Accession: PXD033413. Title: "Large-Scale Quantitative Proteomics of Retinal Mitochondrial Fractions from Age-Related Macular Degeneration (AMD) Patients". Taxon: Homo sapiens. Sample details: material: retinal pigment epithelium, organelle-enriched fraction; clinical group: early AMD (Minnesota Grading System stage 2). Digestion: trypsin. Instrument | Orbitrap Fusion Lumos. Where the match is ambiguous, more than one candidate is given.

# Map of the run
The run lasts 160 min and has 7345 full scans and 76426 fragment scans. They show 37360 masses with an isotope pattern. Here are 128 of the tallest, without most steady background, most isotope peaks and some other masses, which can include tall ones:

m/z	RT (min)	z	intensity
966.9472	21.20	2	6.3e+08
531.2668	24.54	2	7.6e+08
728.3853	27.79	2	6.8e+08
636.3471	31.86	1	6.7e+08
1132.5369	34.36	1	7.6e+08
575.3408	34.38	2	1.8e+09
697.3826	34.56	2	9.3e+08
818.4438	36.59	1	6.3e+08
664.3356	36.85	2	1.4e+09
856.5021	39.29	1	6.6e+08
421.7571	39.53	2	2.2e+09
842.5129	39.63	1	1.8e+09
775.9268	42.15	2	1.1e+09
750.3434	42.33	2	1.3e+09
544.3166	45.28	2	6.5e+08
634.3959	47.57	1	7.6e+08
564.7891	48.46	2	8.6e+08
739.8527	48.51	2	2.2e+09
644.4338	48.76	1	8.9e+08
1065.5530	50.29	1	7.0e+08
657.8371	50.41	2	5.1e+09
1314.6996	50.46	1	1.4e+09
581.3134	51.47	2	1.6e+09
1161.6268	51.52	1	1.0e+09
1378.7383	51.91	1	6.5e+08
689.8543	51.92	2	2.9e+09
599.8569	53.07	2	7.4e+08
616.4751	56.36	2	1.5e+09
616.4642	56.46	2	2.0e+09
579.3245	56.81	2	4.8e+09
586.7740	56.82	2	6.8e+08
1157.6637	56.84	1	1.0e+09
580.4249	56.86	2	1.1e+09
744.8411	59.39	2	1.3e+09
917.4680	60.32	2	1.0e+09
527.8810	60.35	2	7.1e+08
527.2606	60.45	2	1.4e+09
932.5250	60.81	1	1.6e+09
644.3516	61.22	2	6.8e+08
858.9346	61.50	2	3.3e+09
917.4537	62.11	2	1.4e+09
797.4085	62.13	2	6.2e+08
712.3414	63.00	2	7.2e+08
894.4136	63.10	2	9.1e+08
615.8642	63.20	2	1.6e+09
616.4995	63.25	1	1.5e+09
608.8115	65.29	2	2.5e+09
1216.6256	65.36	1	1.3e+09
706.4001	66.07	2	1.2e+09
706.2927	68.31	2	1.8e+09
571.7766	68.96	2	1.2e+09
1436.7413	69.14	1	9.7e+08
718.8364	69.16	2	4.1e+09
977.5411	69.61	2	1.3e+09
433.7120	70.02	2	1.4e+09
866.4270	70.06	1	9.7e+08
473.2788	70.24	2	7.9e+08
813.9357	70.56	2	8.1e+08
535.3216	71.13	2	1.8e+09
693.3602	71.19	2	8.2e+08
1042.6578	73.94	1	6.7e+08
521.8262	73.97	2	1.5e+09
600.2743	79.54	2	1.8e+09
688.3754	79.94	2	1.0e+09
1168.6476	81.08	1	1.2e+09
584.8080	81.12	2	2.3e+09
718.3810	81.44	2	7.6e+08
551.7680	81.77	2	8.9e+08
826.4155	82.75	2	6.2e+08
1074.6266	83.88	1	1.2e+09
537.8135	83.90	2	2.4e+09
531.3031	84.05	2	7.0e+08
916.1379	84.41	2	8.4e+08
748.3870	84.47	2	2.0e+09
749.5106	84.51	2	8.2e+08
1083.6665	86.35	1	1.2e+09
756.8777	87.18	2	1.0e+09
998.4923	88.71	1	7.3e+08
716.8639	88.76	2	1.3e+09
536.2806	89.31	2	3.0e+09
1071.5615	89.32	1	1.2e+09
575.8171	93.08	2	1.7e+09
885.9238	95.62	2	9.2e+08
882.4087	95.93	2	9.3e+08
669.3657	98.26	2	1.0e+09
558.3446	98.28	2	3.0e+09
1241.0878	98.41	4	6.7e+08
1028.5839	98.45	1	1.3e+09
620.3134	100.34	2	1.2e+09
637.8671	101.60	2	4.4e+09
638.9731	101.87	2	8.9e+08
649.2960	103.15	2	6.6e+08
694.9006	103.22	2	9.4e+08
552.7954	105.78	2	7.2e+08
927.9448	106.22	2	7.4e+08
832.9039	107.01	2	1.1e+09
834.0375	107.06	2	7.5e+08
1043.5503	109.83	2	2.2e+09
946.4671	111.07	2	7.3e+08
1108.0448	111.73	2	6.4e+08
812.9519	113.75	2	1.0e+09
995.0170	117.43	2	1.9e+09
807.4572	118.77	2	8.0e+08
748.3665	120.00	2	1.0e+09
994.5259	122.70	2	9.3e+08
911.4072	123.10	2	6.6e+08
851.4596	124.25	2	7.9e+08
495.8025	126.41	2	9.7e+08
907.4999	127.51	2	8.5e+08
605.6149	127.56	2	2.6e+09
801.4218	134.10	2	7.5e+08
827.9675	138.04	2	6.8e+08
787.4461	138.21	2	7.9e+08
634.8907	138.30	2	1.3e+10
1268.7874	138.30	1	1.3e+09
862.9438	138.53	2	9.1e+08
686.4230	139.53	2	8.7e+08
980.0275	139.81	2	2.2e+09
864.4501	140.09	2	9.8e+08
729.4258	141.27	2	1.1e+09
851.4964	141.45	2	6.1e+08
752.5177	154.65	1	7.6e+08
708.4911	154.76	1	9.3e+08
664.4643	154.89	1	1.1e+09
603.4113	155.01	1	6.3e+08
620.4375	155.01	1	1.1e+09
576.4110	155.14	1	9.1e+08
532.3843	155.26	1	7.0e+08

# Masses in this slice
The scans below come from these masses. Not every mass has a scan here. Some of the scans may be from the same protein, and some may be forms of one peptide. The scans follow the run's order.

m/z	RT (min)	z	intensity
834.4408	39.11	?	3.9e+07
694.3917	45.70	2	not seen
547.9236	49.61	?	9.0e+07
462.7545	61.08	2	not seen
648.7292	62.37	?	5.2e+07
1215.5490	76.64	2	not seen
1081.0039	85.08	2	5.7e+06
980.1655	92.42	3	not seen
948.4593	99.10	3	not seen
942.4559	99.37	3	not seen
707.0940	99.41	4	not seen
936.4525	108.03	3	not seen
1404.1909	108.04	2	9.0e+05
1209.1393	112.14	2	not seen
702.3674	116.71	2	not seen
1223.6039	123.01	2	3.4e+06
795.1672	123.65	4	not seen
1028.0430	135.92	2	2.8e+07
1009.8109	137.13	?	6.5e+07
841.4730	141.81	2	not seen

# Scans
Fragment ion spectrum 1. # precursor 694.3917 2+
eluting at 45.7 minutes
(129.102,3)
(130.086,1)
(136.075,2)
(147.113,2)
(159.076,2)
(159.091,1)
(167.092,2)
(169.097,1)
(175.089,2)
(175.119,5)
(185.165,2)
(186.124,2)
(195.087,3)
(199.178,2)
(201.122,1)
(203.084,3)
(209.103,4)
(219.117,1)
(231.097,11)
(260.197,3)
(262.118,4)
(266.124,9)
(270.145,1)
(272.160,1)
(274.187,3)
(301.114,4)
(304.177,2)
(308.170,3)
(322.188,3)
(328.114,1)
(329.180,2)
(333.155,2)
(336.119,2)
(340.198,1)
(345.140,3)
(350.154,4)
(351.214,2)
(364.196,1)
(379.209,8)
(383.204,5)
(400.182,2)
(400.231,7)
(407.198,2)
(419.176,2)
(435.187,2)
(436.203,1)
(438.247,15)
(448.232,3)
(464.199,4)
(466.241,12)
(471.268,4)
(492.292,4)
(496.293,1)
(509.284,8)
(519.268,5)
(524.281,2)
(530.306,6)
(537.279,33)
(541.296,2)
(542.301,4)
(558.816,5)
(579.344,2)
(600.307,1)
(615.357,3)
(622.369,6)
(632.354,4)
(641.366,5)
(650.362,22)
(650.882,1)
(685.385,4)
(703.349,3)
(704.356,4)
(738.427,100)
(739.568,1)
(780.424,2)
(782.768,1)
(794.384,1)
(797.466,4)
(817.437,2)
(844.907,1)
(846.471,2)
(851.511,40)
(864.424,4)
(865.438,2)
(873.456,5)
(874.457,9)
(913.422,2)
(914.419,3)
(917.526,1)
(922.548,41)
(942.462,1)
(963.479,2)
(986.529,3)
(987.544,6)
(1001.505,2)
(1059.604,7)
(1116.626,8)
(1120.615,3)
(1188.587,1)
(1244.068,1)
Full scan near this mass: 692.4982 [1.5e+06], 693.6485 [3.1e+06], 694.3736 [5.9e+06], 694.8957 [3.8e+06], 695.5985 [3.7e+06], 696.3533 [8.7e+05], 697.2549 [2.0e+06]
Ion assignments:
mz,ion
159.08,b2
167.09,int. GH-CO
169.10,int. AP
175.12,y1
195.09,int. GH
209.10,int. HA
266.12,int. GHA
272.16,b3
308.17,int. LGH
322.19,int. HAL
329.18,b4
379.21,int. ALGH
383.20,y4-NH3
400.23,y4
438.25,a5
448.23,b5-H2O
466.24,b5
471.27,y5
509.28,a6
519.27,b6-H2O
530.31,y11++
537.28,b6
542.30,y6
558.82,y12++
615.36,y13++
622.37,a7
632.35,b7-H2O
641.37,y7
650.36,b7
650.88,y14++
685.39,parent-H2O++
738.43,y8
846.47,b9
851.51,y9
917.53,b10
922.55,y10
1059.60,y11
1116.63,y12
Candidate: SALGHALPVAAPGAR
Reliability: very high

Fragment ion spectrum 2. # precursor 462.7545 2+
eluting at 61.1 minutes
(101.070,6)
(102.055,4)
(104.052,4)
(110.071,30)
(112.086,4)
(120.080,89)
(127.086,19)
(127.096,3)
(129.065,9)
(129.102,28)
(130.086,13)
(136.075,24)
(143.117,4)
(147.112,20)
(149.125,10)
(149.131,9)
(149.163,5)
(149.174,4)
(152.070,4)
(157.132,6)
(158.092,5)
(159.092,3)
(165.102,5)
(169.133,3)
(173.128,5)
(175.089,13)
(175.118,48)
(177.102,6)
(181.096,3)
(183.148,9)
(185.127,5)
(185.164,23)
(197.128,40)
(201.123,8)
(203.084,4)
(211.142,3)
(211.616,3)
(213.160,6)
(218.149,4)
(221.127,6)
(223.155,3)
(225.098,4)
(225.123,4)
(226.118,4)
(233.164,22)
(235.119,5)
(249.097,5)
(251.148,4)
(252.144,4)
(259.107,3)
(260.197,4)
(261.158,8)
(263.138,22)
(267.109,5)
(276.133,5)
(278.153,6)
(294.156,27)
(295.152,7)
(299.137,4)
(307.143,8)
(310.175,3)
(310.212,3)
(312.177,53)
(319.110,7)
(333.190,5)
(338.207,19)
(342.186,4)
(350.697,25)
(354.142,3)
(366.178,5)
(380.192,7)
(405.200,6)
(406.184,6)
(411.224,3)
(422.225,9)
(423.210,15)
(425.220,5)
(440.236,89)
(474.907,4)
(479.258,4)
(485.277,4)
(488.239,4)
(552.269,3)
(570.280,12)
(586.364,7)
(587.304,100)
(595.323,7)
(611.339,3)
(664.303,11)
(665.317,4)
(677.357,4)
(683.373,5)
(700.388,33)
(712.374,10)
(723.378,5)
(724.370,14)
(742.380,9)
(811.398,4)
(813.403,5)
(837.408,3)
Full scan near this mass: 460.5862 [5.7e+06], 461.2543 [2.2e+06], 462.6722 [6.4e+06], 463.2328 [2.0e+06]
Ion assignments:
mz,ion
101.07,Imm-Q
110.07,Imm-H
112.09,Imm-R-NH3
120.08,Imm-F
158.09,y1-NH3
175.12,y1
197.13,a2
225.12,b2
233.16,int. LF-CO
261.16,int. LF
276.13,int. FQ
294.16,y4++
295.15,y2-NH3
310.21,a3
312.18,y2
338.21,b3
342.19,y5-NH3++
350.70,y5++
422.23,y3-H2O
423.21,y3-NH3
440.24,y3
485.28,b4
570.28,y4-NH3
587.30,y4
595.32,b5-H2O
700.39,y5
Candidate: [Gln->pyro-Glu]-QILFQHR
Reliability: very high

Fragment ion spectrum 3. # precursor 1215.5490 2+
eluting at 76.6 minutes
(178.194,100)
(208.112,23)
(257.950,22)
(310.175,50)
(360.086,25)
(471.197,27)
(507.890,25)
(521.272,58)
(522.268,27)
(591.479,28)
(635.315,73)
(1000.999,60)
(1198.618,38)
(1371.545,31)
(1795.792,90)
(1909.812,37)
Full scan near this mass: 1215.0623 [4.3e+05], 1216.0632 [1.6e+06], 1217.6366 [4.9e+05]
Ion assignments: no ion series assigned
Candidate: unidentified

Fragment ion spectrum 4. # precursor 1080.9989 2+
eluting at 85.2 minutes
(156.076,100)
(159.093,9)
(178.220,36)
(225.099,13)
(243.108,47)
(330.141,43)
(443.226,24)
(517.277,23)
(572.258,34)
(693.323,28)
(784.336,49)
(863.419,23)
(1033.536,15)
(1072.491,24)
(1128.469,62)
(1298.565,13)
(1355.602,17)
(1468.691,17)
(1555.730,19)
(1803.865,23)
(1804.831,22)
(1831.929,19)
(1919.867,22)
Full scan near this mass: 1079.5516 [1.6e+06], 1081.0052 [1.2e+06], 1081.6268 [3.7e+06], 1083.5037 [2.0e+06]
Ion assignments:
mz,ion
156.08,y1
159.09,Imm-W
225.10,y2-H2O
243.11,y2
330.14,y3
443.23,y4
517.28,y10++
572.26,b4
693.32,y6
784.34,b6
863.42,y8
1033.54,y10
1072.49,parent-NH3++
1128.47,b9
1298.57,b11
1355.60,b12
1468.69,b13
1555.73,b14
Candidate: NWRDPDQTDGLGLSYLSSH
Reliability: very high

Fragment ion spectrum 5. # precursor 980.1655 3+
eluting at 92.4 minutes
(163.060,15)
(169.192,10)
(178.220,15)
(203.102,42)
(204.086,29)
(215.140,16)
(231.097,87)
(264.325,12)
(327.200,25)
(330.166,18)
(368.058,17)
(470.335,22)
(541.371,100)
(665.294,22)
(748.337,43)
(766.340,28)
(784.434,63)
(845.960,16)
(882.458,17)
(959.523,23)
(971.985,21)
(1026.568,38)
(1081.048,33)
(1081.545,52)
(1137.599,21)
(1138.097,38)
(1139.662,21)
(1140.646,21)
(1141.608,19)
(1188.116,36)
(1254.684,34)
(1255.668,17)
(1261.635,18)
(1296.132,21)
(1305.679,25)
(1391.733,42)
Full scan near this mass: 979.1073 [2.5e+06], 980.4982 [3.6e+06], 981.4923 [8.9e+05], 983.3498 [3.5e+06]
Ion assignments:
mz,ion
203.10,a2
215.14,int. TL
231.10,b2
330.17,b3
784.43,y8
959.52,y19++
1026.57,y11
1081.05,y21++
1081.55,y21++ iso1
1137.60,y22++
1138.10,y22++ iso1
1139.66,y12
1188.12,y23++
1254.68,y13
1261.64,y24++
1391.73,y14
Candidate: TEVSFTLNEDLANIHDIGGKPASVSAPR
Reliability: high

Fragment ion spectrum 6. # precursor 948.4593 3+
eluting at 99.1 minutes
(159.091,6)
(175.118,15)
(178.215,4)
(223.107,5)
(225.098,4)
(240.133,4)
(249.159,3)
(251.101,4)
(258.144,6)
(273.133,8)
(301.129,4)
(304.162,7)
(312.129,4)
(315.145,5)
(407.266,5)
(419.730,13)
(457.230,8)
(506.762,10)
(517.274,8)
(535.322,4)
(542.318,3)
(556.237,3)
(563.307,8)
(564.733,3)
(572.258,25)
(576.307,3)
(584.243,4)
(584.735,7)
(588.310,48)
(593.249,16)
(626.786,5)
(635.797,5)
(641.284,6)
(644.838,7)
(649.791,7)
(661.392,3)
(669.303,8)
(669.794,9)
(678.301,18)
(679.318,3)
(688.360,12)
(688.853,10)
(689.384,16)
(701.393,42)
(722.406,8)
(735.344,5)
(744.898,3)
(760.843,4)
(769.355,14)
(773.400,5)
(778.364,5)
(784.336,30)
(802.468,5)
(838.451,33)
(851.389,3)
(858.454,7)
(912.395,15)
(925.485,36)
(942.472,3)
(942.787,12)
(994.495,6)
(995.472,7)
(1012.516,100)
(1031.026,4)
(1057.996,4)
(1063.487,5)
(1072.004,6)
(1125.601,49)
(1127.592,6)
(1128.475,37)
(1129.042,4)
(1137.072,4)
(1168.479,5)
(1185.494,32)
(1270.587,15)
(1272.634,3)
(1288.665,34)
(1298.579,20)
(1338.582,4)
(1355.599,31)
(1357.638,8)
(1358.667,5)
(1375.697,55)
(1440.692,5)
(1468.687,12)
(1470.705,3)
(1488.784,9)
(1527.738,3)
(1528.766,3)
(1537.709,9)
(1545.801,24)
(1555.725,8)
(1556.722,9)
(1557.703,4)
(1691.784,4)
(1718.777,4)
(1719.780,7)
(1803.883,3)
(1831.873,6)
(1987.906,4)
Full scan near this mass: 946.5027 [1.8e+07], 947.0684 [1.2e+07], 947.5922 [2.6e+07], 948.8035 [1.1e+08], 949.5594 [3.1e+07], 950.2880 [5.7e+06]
Compared with scan 4, the neutral mass is about 682.37 Da heavier. Recurring here: that scan's b4, b6, b9, b11, b12, b13 and b14. Moved by the same mass: scan 4's y1 to 838.45 (y7 here), y2 to 925.49 (y8 here), y3 to 1012.52 (y9 here), y4 to 1125.60 (y10 here), y6 to 1375.70 (y12 here).
Ion assignments:
mz,ion
159.09,Imm-W
175.12,y1
223.11,int. SY-CO
225.10,int. SH
240.13,int. GLS-H2O
251.10,int. SY
258.14,int. GLS
273.13,a2
301.13,b2
304.16,y2
312.13,int. SSH
419.73,y7++
457.23,b3
506.76,y9++
517.27,y4
563.31,y10++
564.73,b9++
572.26,b4
584.24,b10-H2O++
584.74,b10-NH3++
588.31,y5
593.25,b10++
641.28,b11-NH3++
644.84,y11++
649.79,b11++
669.30,b5
669.79,b12-NH3++
678.30,b12++
688.36,y12++
701.39,y6
744.90,y13++
769.36,b14-H2O++
773.40,y14++
778.36,b14++
784.34,b6
838.45,y7
851.39,b15-NH3++
858.45,y16++
912.40,b7
925.49,y8
942.79,parent-NH3+++
994.50,y9-H2O
1012.52,y9
1063.49,b19-NH3++
1072.00,b19++
1125.60,y10
1128.48,b9
1168.48,b10-NH3
1185.49,b10
1270.59,a11
1288.67,y11
1298.58,b11
1338.58,b12-NH3
1355.60,b12
1358.67,y12-NH3
1375.70,y12
1440.69,a13
1468.69,b13
1488.78,y13
1528.77,y14-NH3
1537.71,b14-H2O
1545.80,y14
1555.73,b14
1556.72,b14 iso1
1718.78,b15
1719.78,b15 iso1
1831.87,b16
1987.91,b18-H2O
Candidate: NWRDPDQTDGLGLSYLSSHIANVER
Reliability: very high

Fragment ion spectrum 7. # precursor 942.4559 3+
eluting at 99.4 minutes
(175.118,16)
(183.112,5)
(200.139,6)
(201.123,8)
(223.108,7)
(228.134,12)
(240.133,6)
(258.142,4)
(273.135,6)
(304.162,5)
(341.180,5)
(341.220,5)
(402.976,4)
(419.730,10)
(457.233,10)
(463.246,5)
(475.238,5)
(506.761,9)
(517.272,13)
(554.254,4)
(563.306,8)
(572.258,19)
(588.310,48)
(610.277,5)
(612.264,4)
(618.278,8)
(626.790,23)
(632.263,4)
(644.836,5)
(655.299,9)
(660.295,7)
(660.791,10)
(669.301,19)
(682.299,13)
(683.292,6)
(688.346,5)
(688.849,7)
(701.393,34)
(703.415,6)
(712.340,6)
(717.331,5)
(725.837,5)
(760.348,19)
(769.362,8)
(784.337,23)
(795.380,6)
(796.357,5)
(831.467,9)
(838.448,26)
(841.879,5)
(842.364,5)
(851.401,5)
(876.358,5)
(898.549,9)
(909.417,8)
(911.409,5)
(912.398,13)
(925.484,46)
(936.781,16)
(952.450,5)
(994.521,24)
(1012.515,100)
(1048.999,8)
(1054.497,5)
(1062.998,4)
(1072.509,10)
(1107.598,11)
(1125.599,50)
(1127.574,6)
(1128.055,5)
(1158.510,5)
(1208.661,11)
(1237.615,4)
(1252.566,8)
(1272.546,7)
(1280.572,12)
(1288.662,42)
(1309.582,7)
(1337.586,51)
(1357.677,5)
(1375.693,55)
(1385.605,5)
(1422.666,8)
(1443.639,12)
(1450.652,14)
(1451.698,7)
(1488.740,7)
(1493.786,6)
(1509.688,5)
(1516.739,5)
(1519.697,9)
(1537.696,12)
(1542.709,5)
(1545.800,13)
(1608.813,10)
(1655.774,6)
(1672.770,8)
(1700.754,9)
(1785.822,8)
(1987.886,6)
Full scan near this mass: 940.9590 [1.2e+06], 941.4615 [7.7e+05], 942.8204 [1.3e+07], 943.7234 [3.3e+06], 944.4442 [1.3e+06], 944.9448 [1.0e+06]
Compared with scan 6, the neutral mass is about 18.01 Da lighter. Recurring here: scan 6's y9++, y10, y10++, y11, y11++, y12, y12++ and y14. Moved by the same mass, divided by the ion's charge: that scan's b11 to 1280.57, b12 to 1337.59, b13 to 1450.65, b14 to 1537.70, b14++ to 769.36.
Ion assignments:
mz,ion
175.12,y1
183.11,int. LS-H2O
201.12,int. LS
228.13,int. GLG
240.13,int. GLS-H2O
258.14,int. GLS
273.14,a2
304.16,y2
341.22,int. GLGL
419.73,y7++
457.23,b3
463.25,y8++
506.76,y9++
517.27,y4
554.25,b4-H2O
563.31,y10++
572.26,b4
588.31,y5
632.26,b11-NH3++
644.84,y11++
660.30,b12-H2O++
660.79,b12-NH3++
669.30,b5
688.35,y12++
688.85,y12++ iso1
701.39,y6
717.33,b13-NH3++
725.84,b13++
760.35,b14-H2O++
769.36,b14++
784.34,b6
838.45,y7
841.88,b15-H2O++
842.36,b15-NH3++
912.40,b7
925.48,y8
936.78,parent-NH3+++
1012.52,y9
1063.00,b19++
1107.60,y10-H2O
1125.60,y10
1252.57,a11
1280.57,b11
1288.66,y11
1309.58,a12
1337.59,b12
1357.68,y12-H2O
1375.69,y12
1422.67,a13
1450.65,b13
1519.70,b14-H2O
1537.70,b14
1545.80,y14
1672.77,a15
1700.75,b15
1987.89,b18
Candidate: NWRDPDQTD[Dehydrated]GLGLSYLSSHIANVER
Reliability: moderate
Close rivals: NWRDPDQT[Dehydrated]DGLGLSYLSSHIANVER, very low
The doubt is over which residue is modified.

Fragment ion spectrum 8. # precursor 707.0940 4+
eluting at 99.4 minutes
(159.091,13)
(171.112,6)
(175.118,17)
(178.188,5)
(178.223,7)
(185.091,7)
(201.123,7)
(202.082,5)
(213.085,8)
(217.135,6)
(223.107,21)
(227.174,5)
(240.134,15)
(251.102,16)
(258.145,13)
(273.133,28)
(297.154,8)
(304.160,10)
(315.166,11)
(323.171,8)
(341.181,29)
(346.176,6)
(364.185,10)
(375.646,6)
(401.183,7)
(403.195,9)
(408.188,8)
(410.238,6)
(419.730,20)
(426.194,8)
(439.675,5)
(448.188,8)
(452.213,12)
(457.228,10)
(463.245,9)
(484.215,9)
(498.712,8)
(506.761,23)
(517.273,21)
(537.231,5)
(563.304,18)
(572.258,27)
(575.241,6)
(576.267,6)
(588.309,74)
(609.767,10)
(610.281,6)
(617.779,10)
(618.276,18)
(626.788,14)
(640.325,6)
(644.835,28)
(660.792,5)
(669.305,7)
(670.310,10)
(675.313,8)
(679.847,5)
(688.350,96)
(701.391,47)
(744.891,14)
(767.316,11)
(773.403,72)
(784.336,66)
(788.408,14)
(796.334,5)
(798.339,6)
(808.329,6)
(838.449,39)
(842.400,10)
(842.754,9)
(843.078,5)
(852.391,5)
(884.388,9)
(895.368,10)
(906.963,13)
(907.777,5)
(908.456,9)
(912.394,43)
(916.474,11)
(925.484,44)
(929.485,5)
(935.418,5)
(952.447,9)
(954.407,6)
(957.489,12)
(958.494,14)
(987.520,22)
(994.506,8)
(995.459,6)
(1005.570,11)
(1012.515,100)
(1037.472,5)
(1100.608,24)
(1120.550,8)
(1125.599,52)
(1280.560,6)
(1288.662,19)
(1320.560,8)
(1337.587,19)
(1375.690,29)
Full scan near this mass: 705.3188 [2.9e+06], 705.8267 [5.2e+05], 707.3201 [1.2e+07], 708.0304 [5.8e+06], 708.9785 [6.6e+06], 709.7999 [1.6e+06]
Compared with scan 6, this peptide measures about 18.01 Da lighter. The peaks in common include scan 6's y10, y10++, y11, y11++, y12, y12++, y13++ and y14++. Shifted by that mass: scan 6's b11 to 1280.56, b12 to 1337.59.
Ion assignments:
mz,ion
159.09,Imm-W
171.11,int. GL
175.12,y1
185.09,int. DP-CO
201.12,int. LS
213.09,int. DP
223.11,int. SY-CO
240.13,int. GLS-H2O
251.10,int. SY
258.15,int. GLS
273.13,a2
304.16,y2
346.18,int. LSY-H2O
364.19,int. LSY
419.73,y7++
448.19,b7-NH3++
457.23,b3
463.25,y8++
484.22,int. RDPD
498.71,b8-NH3++
506.76,y9++
517.27,y4
563.30,y10++
572.26,b4
575.24,b10-H2O++
588.31,y5
644.84,y11++
669.31,b5
688.35,y12++
701.39,y6
744.89,y13++
767.32,b6-NH3
773.40,y14++
784.34,b6
838.45,y7
895.37,b7-NH3
906.96,y17++
908.46,y8-NH3
912.39,b7
925.48,y8
957.49,y18++
994.51,y9-H2O
1012.52,y9
1125.60,y10
1280.56,b11
1288.66,y11
1320.56,b12-NH3
1337.59,b12
1375.69,y12
Candidate: NWRDPDQTD[Dehydrated]GLGLSYLSSHIANVER
Reliability: high

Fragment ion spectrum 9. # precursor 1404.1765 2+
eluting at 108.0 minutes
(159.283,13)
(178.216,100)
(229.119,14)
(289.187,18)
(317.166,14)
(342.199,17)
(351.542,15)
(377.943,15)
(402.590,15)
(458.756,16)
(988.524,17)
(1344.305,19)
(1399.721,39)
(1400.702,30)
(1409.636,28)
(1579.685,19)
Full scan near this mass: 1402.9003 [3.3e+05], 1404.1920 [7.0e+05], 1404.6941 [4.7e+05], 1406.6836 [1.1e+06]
Ion assignments:
mz,ion
229.12,b2
289.19,y3
342.20,b3
988.52,y9
1399.72,y12
Candidate: VELFFKDDANNDPQWSEEQLIAAK
Reliability: low

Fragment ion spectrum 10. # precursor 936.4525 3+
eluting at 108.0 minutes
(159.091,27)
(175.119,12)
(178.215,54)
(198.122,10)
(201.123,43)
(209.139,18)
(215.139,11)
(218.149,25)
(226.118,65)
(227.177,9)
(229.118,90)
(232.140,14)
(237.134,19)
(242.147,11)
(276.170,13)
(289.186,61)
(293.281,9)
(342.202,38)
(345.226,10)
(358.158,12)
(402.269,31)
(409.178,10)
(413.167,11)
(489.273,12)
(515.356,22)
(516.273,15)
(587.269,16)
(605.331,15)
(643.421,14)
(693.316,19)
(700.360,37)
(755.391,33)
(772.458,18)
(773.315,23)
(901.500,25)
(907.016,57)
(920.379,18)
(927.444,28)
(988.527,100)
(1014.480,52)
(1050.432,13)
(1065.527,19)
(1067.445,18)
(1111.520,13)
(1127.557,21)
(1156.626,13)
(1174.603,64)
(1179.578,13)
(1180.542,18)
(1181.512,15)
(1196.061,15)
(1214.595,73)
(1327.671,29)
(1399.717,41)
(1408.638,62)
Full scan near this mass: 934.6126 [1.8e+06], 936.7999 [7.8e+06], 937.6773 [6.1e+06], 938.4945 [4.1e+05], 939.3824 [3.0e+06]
Ion assignments:
mz,ion
159.09,Imm-W
198.12,int. PQ-CO
201.12,a2
218.15,y2
226.12,int. PQ
227.18,int. LI
229.12,b2
242.15,int. QL
276.17,int. FK
289.19,y3
342.20,b3
402.27,y4
489.27,b4
515.36,y5
643.42,y6
700.36,y12++
772.46,y7
901.50,y8
988.53,y9
1065.53,b9
1174.60,y10
1179.58,b10
1399.72,y12
1408.64,b12
Candidate: VELFFKDDANNDPQWSEEQLIAAK
Reliability: very high

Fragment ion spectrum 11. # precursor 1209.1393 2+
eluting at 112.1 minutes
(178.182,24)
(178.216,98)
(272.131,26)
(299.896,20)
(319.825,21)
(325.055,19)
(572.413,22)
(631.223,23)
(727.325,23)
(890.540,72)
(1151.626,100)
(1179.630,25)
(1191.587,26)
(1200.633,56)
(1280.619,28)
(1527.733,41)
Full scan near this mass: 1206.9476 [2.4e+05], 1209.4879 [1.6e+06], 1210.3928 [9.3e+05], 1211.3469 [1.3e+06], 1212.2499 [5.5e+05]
Ion assignments:
mz,ion
272.13,b2
890.54,y8
1151.63,y21++
1200.63,parent-NH3++
1527.73,b14
Candidate: DRPFMGGQKPNLADLAVYGVLR
Reliability: low

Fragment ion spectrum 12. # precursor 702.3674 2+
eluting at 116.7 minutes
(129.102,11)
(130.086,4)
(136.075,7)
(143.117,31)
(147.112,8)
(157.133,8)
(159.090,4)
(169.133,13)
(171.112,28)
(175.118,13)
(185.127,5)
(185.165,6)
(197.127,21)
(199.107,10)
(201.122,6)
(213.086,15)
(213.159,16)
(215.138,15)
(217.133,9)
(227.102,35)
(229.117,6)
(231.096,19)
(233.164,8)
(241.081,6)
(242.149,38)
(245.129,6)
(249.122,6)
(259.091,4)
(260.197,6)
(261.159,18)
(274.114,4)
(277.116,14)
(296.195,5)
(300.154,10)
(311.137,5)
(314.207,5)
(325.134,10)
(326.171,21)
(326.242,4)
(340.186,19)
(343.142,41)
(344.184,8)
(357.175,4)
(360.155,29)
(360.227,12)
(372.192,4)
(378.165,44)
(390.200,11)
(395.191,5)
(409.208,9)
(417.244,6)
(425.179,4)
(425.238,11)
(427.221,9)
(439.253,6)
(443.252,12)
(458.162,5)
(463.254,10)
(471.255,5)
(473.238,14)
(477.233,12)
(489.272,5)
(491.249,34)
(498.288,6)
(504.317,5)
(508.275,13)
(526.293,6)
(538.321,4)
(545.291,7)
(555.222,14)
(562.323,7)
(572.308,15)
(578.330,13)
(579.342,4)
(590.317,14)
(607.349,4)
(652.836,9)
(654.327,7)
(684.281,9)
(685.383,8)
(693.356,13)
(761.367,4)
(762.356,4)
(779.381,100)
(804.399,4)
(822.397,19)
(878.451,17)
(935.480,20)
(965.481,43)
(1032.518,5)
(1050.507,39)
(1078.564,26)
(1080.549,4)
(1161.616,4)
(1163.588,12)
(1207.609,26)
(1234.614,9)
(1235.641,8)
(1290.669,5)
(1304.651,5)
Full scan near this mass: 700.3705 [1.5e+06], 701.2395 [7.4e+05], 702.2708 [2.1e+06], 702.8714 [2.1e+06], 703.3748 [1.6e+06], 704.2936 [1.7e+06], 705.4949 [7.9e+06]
Ion assignments:
mz,ion
159.09,Imm-W
169.13,a2
175.12,y1
197.13,b2
326.17,b3
340.19,int. PEL
390.20,y6++
439.25,b4
498.29,a5
508.28,b5-H2O
526.29,b5
607.35,b6-H2O
652.84,y11++
693.36,parent-H2O++
761.37,y6-H2O
762.36,y6-NH3
779.38,y6
878.45,y7
965.48,y8
1078.56,y9
1207.61,y10
1304.65,y11
Candidate: VPELSVPSFSWR
Reliability: very high

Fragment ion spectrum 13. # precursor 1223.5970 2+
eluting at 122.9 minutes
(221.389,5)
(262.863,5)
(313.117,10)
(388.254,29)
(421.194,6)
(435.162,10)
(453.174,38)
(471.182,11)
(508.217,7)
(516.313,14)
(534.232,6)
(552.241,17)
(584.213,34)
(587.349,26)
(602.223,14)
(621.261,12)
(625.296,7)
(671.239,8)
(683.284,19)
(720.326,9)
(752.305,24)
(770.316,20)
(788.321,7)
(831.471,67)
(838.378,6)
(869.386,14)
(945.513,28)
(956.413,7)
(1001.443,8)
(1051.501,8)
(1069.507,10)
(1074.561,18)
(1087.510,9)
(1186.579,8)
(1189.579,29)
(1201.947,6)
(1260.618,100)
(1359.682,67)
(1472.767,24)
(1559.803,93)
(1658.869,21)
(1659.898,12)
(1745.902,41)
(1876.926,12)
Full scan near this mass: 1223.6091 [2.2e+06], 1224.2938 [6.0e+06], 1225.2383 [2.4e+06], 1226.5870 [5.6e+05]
Ion assignments:
mz,ion
388.25,y4
516.31,y5
552.24,b7-H2O
587.35,y6
683.28,b8-H2O
770.32,b9-H2O
788.32,b9
831.47,y8
869.39,b10-H2O
945.51,y9
956.41,b11-H2O
1074.56,y10
1087.51,b12
1186.58,b13
1189.58,y11
1260.62,y12
1359.68,y13
1472.77,y14
1559.80,y15
1658.87,y16
1745.90,y17
1876.93,y18
Candidate: VSN[Ammonia-loss]GAGTMSVSLVADENPFAQGALK
Reliability: moderate

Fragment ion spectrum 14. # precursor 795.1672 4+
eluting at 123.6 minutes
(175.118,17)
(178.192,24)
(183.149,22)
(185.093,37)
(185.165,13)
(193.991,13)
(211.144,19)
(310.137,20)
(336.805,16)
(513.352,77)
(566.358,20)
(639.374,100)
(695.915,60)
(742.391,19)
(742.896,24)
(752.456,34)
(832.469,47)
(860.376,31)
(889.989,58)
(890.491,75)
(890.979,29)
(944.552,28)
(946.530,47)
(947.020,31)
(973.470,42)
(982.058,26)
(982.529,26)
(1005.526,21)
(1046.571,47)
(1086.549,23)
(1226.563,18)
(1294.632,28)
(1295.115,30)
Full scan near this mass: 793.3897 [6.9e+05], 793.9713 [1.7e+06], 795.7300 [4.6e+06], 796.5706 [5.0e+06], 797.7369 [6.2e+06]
Ion assignments:
mz,ion
175.12,y1
183.15,int. LP-CO
211.14,int. LP
513.35,y4
639.37,y11++
695.92,y12++
752.46,y13++
832.47,y14++
860.38,b9
889.99,y15++
890.49,y15++ iso1
946.53,y16++
973.47,b10
982.06,y17++
1046.57,y18++
1086.55,b11
Candidate: KDGNAS[Formyl]GTTLLEALDC[Carbamidomethyl]ILPPTRPTDKPLR
Reliability: very low
Close rivals: KDGNASGT[Formyl]TLLEALDC[Carbamidomethyl]ILPPTRPTDKPLR, very low; KDGNASGTT[Formyl]LLEALDC[Carbamidomethyl]ILPPTRPTDKPLR, very low
The doubt is over which residue is modified.

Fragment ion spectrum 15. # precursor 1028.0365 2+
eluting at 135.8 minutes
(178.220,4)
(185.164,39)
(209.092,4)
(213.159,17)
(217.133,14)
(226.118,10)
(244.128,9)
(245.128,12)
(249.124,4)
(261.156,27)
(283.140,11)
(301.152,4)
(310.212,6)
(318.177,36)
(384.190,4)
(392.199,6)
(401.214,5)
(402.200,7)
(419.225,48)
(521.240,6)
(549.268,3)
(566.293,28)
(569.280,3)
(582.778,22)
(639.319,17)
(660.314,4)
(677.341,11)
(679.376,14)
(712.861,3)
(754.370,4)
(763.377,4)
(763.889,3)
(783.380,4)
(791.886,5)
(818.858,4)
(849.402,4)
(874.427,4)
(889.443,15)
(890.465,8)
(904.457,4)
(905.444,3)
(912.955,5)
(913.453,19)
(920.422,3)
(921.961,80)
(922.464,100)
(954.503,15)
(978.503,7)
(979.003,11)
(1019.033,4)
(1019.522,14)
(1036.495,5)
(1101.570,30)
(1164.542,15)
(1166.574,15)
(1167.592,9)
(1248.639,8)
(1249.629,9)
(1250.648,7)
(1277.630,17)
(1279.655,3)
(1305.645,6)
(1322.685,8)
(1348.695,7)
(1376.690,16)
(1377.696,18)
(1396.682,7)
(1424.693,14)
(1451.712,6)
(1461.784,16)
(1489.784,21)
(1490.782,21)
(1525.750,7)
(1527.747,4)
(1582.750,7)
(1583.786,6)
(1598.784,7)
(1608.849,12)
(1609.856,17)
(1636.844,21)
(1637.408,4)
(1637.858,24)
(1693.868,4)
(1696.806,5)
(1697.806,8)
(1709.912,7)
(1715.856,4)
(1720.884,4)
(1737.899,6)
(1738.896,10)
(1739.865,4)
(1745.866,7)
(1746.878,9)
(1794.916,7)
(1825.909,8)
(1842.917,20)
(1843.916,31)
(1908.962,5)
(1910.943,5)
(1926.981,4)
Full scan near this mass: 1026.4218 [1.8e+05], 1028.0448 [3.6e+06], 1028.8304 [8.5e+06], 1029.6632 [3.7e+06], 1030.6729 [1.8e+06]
Ion assignments:
mz,ion
185.16,a2
213.16,b2
217.13,int. PF-CO
244.13,y2-NH3
245.13,int. PF
249.12,int. FT
261.16,y2
301.15,y3-NH3
310.21,b3
318.18,y3
392.20,int. PFF
401.21,y4-H2O
402.20,y4-NH3
419.23,y4
521.24,int. PFFE
549.27,y5-NH3
566.29,y5
677.34,int. PFFER
679.38,y6
889.44,b15-NH3++
912.96,y15-H2O++
913.45,y15-NH3++
921.96,y15++
922.46,y15++ iso1
954.50,y8
978.50,y16++
979.00,y16++ iso1
1019.03,parent-H2O++
1019.52,parent-NH3++
1101.57,b9
1166.57,y10
1248.64,b10
1322.69,y11
1348.70,a11
1376.69,b11
1377.70,b11 iso1
1461.78,a12
1489.78,b12
1490.78,b12 iso1
1598.78,y13
1608.85,a13
1609.86,a13 iso1
1636.84,b13
1637.86,b13 iso1
1709.91,a14
1720.88,b14-NH3
1737.90,b14
1738.90,b14 iso1
1745.87,y14
1746.88,y14 iso1
1794.92,b15
1842.92,y15
1843.92,y15 iso1
1908.96,b16
Candidate: VLPFFERPDFQLFTGNK
Reliability: very high

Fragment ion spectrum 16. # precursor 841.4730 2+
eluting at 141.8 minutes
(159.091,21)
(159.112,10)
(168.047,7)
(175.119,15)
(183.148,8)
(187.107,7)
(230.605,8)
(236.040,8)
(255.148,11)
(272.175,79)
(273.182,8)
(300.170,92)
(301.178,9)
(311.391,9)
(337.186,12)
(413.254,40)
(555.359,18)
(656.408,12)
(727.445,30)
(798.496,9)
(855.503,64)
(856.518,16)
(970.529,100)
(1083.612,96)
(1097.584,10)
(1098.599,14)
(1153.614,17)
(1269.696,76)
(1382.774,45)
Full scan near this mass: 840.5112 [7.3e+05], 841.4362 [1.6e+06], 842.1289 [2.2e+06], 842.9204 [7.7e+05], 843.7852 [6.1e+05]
Ion assignments:
mz,ion
159.09,Imm-W
175.12,y1
272.18,a2
300.17,b2
413.25,b3
555.36,y5
656.41,y6
727.45,y7
855.50,y9
970.53,y10
1083.61,y11
1269.70,y12
1382.77,y13
Candidate: WLLWLDGAATPVALR
Reliability: very high

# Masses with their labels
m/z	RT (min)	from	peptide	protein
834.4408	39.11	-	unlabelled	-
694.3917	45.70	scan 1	SALGHALPVAAPGAR	RTBDN
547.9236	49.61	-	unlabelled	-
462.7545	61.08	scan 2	[Gln->pyro-Glu]-QILFQHR	UFL1
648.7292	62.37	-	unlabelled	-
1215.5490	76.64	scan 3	unlabelled	-
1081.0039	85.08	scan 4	NWRDPDQTDGLGLSYLSSH	GSN
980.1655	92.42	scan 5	TEVSFTLNEDLANIHDIGGKPASVSAPR	GTF2F2
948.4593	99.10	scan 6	NWRDPDQTDGLGLSYLSSHIANVER	GSN
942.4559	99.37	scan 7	NWRDPDQTD[Dehydrated]GLGLSYLSSHIANVER (site uncertain)	GSN
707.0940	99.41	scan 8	NWRDPDQTD[Dehydrated]GLGLSYLSSHIANVER	GSN
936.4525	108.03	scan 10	VELFFKDDANNDPQWSEEQLIAAK	PAICS
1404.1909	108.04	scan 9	VELFFKDDANNDPQWSEEQLIAAK (uncertain)	PAICS, if the peptide is right
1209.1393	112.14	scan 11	DRPFMGGQKPNLADLAVYGVLR (uncertain)	PTGES2, if the peptide is right
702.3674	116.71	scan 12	VPELSVPSFSWR	MPPE1
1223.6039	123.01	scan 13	VSN[Ammonia-loss]GAGTMSVSLVADENPFAQGALK (uncertain)	GSN, if the peptide is right
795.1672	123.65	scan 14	KDGNAS[Formyl]GTTLLEALDC[Carbamidomethyl]ILPPTRPTDKPLR (only a guess)	EEF1A1 (or a close relative), if the peptide is right
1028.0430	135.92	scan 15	VLPFFERPDFQLFTGNK	ERO1A
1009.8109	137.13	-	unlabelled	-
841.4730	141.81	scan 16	WLLWLDGAATPVALR	CRB2

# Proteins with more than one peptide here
- Scans 4, 6, 7 and 8: 2 peptides of Gelsolin (GSN, P06396). These scans cover residues 395-419 of its 782 residues. Scan 13 may belong here too.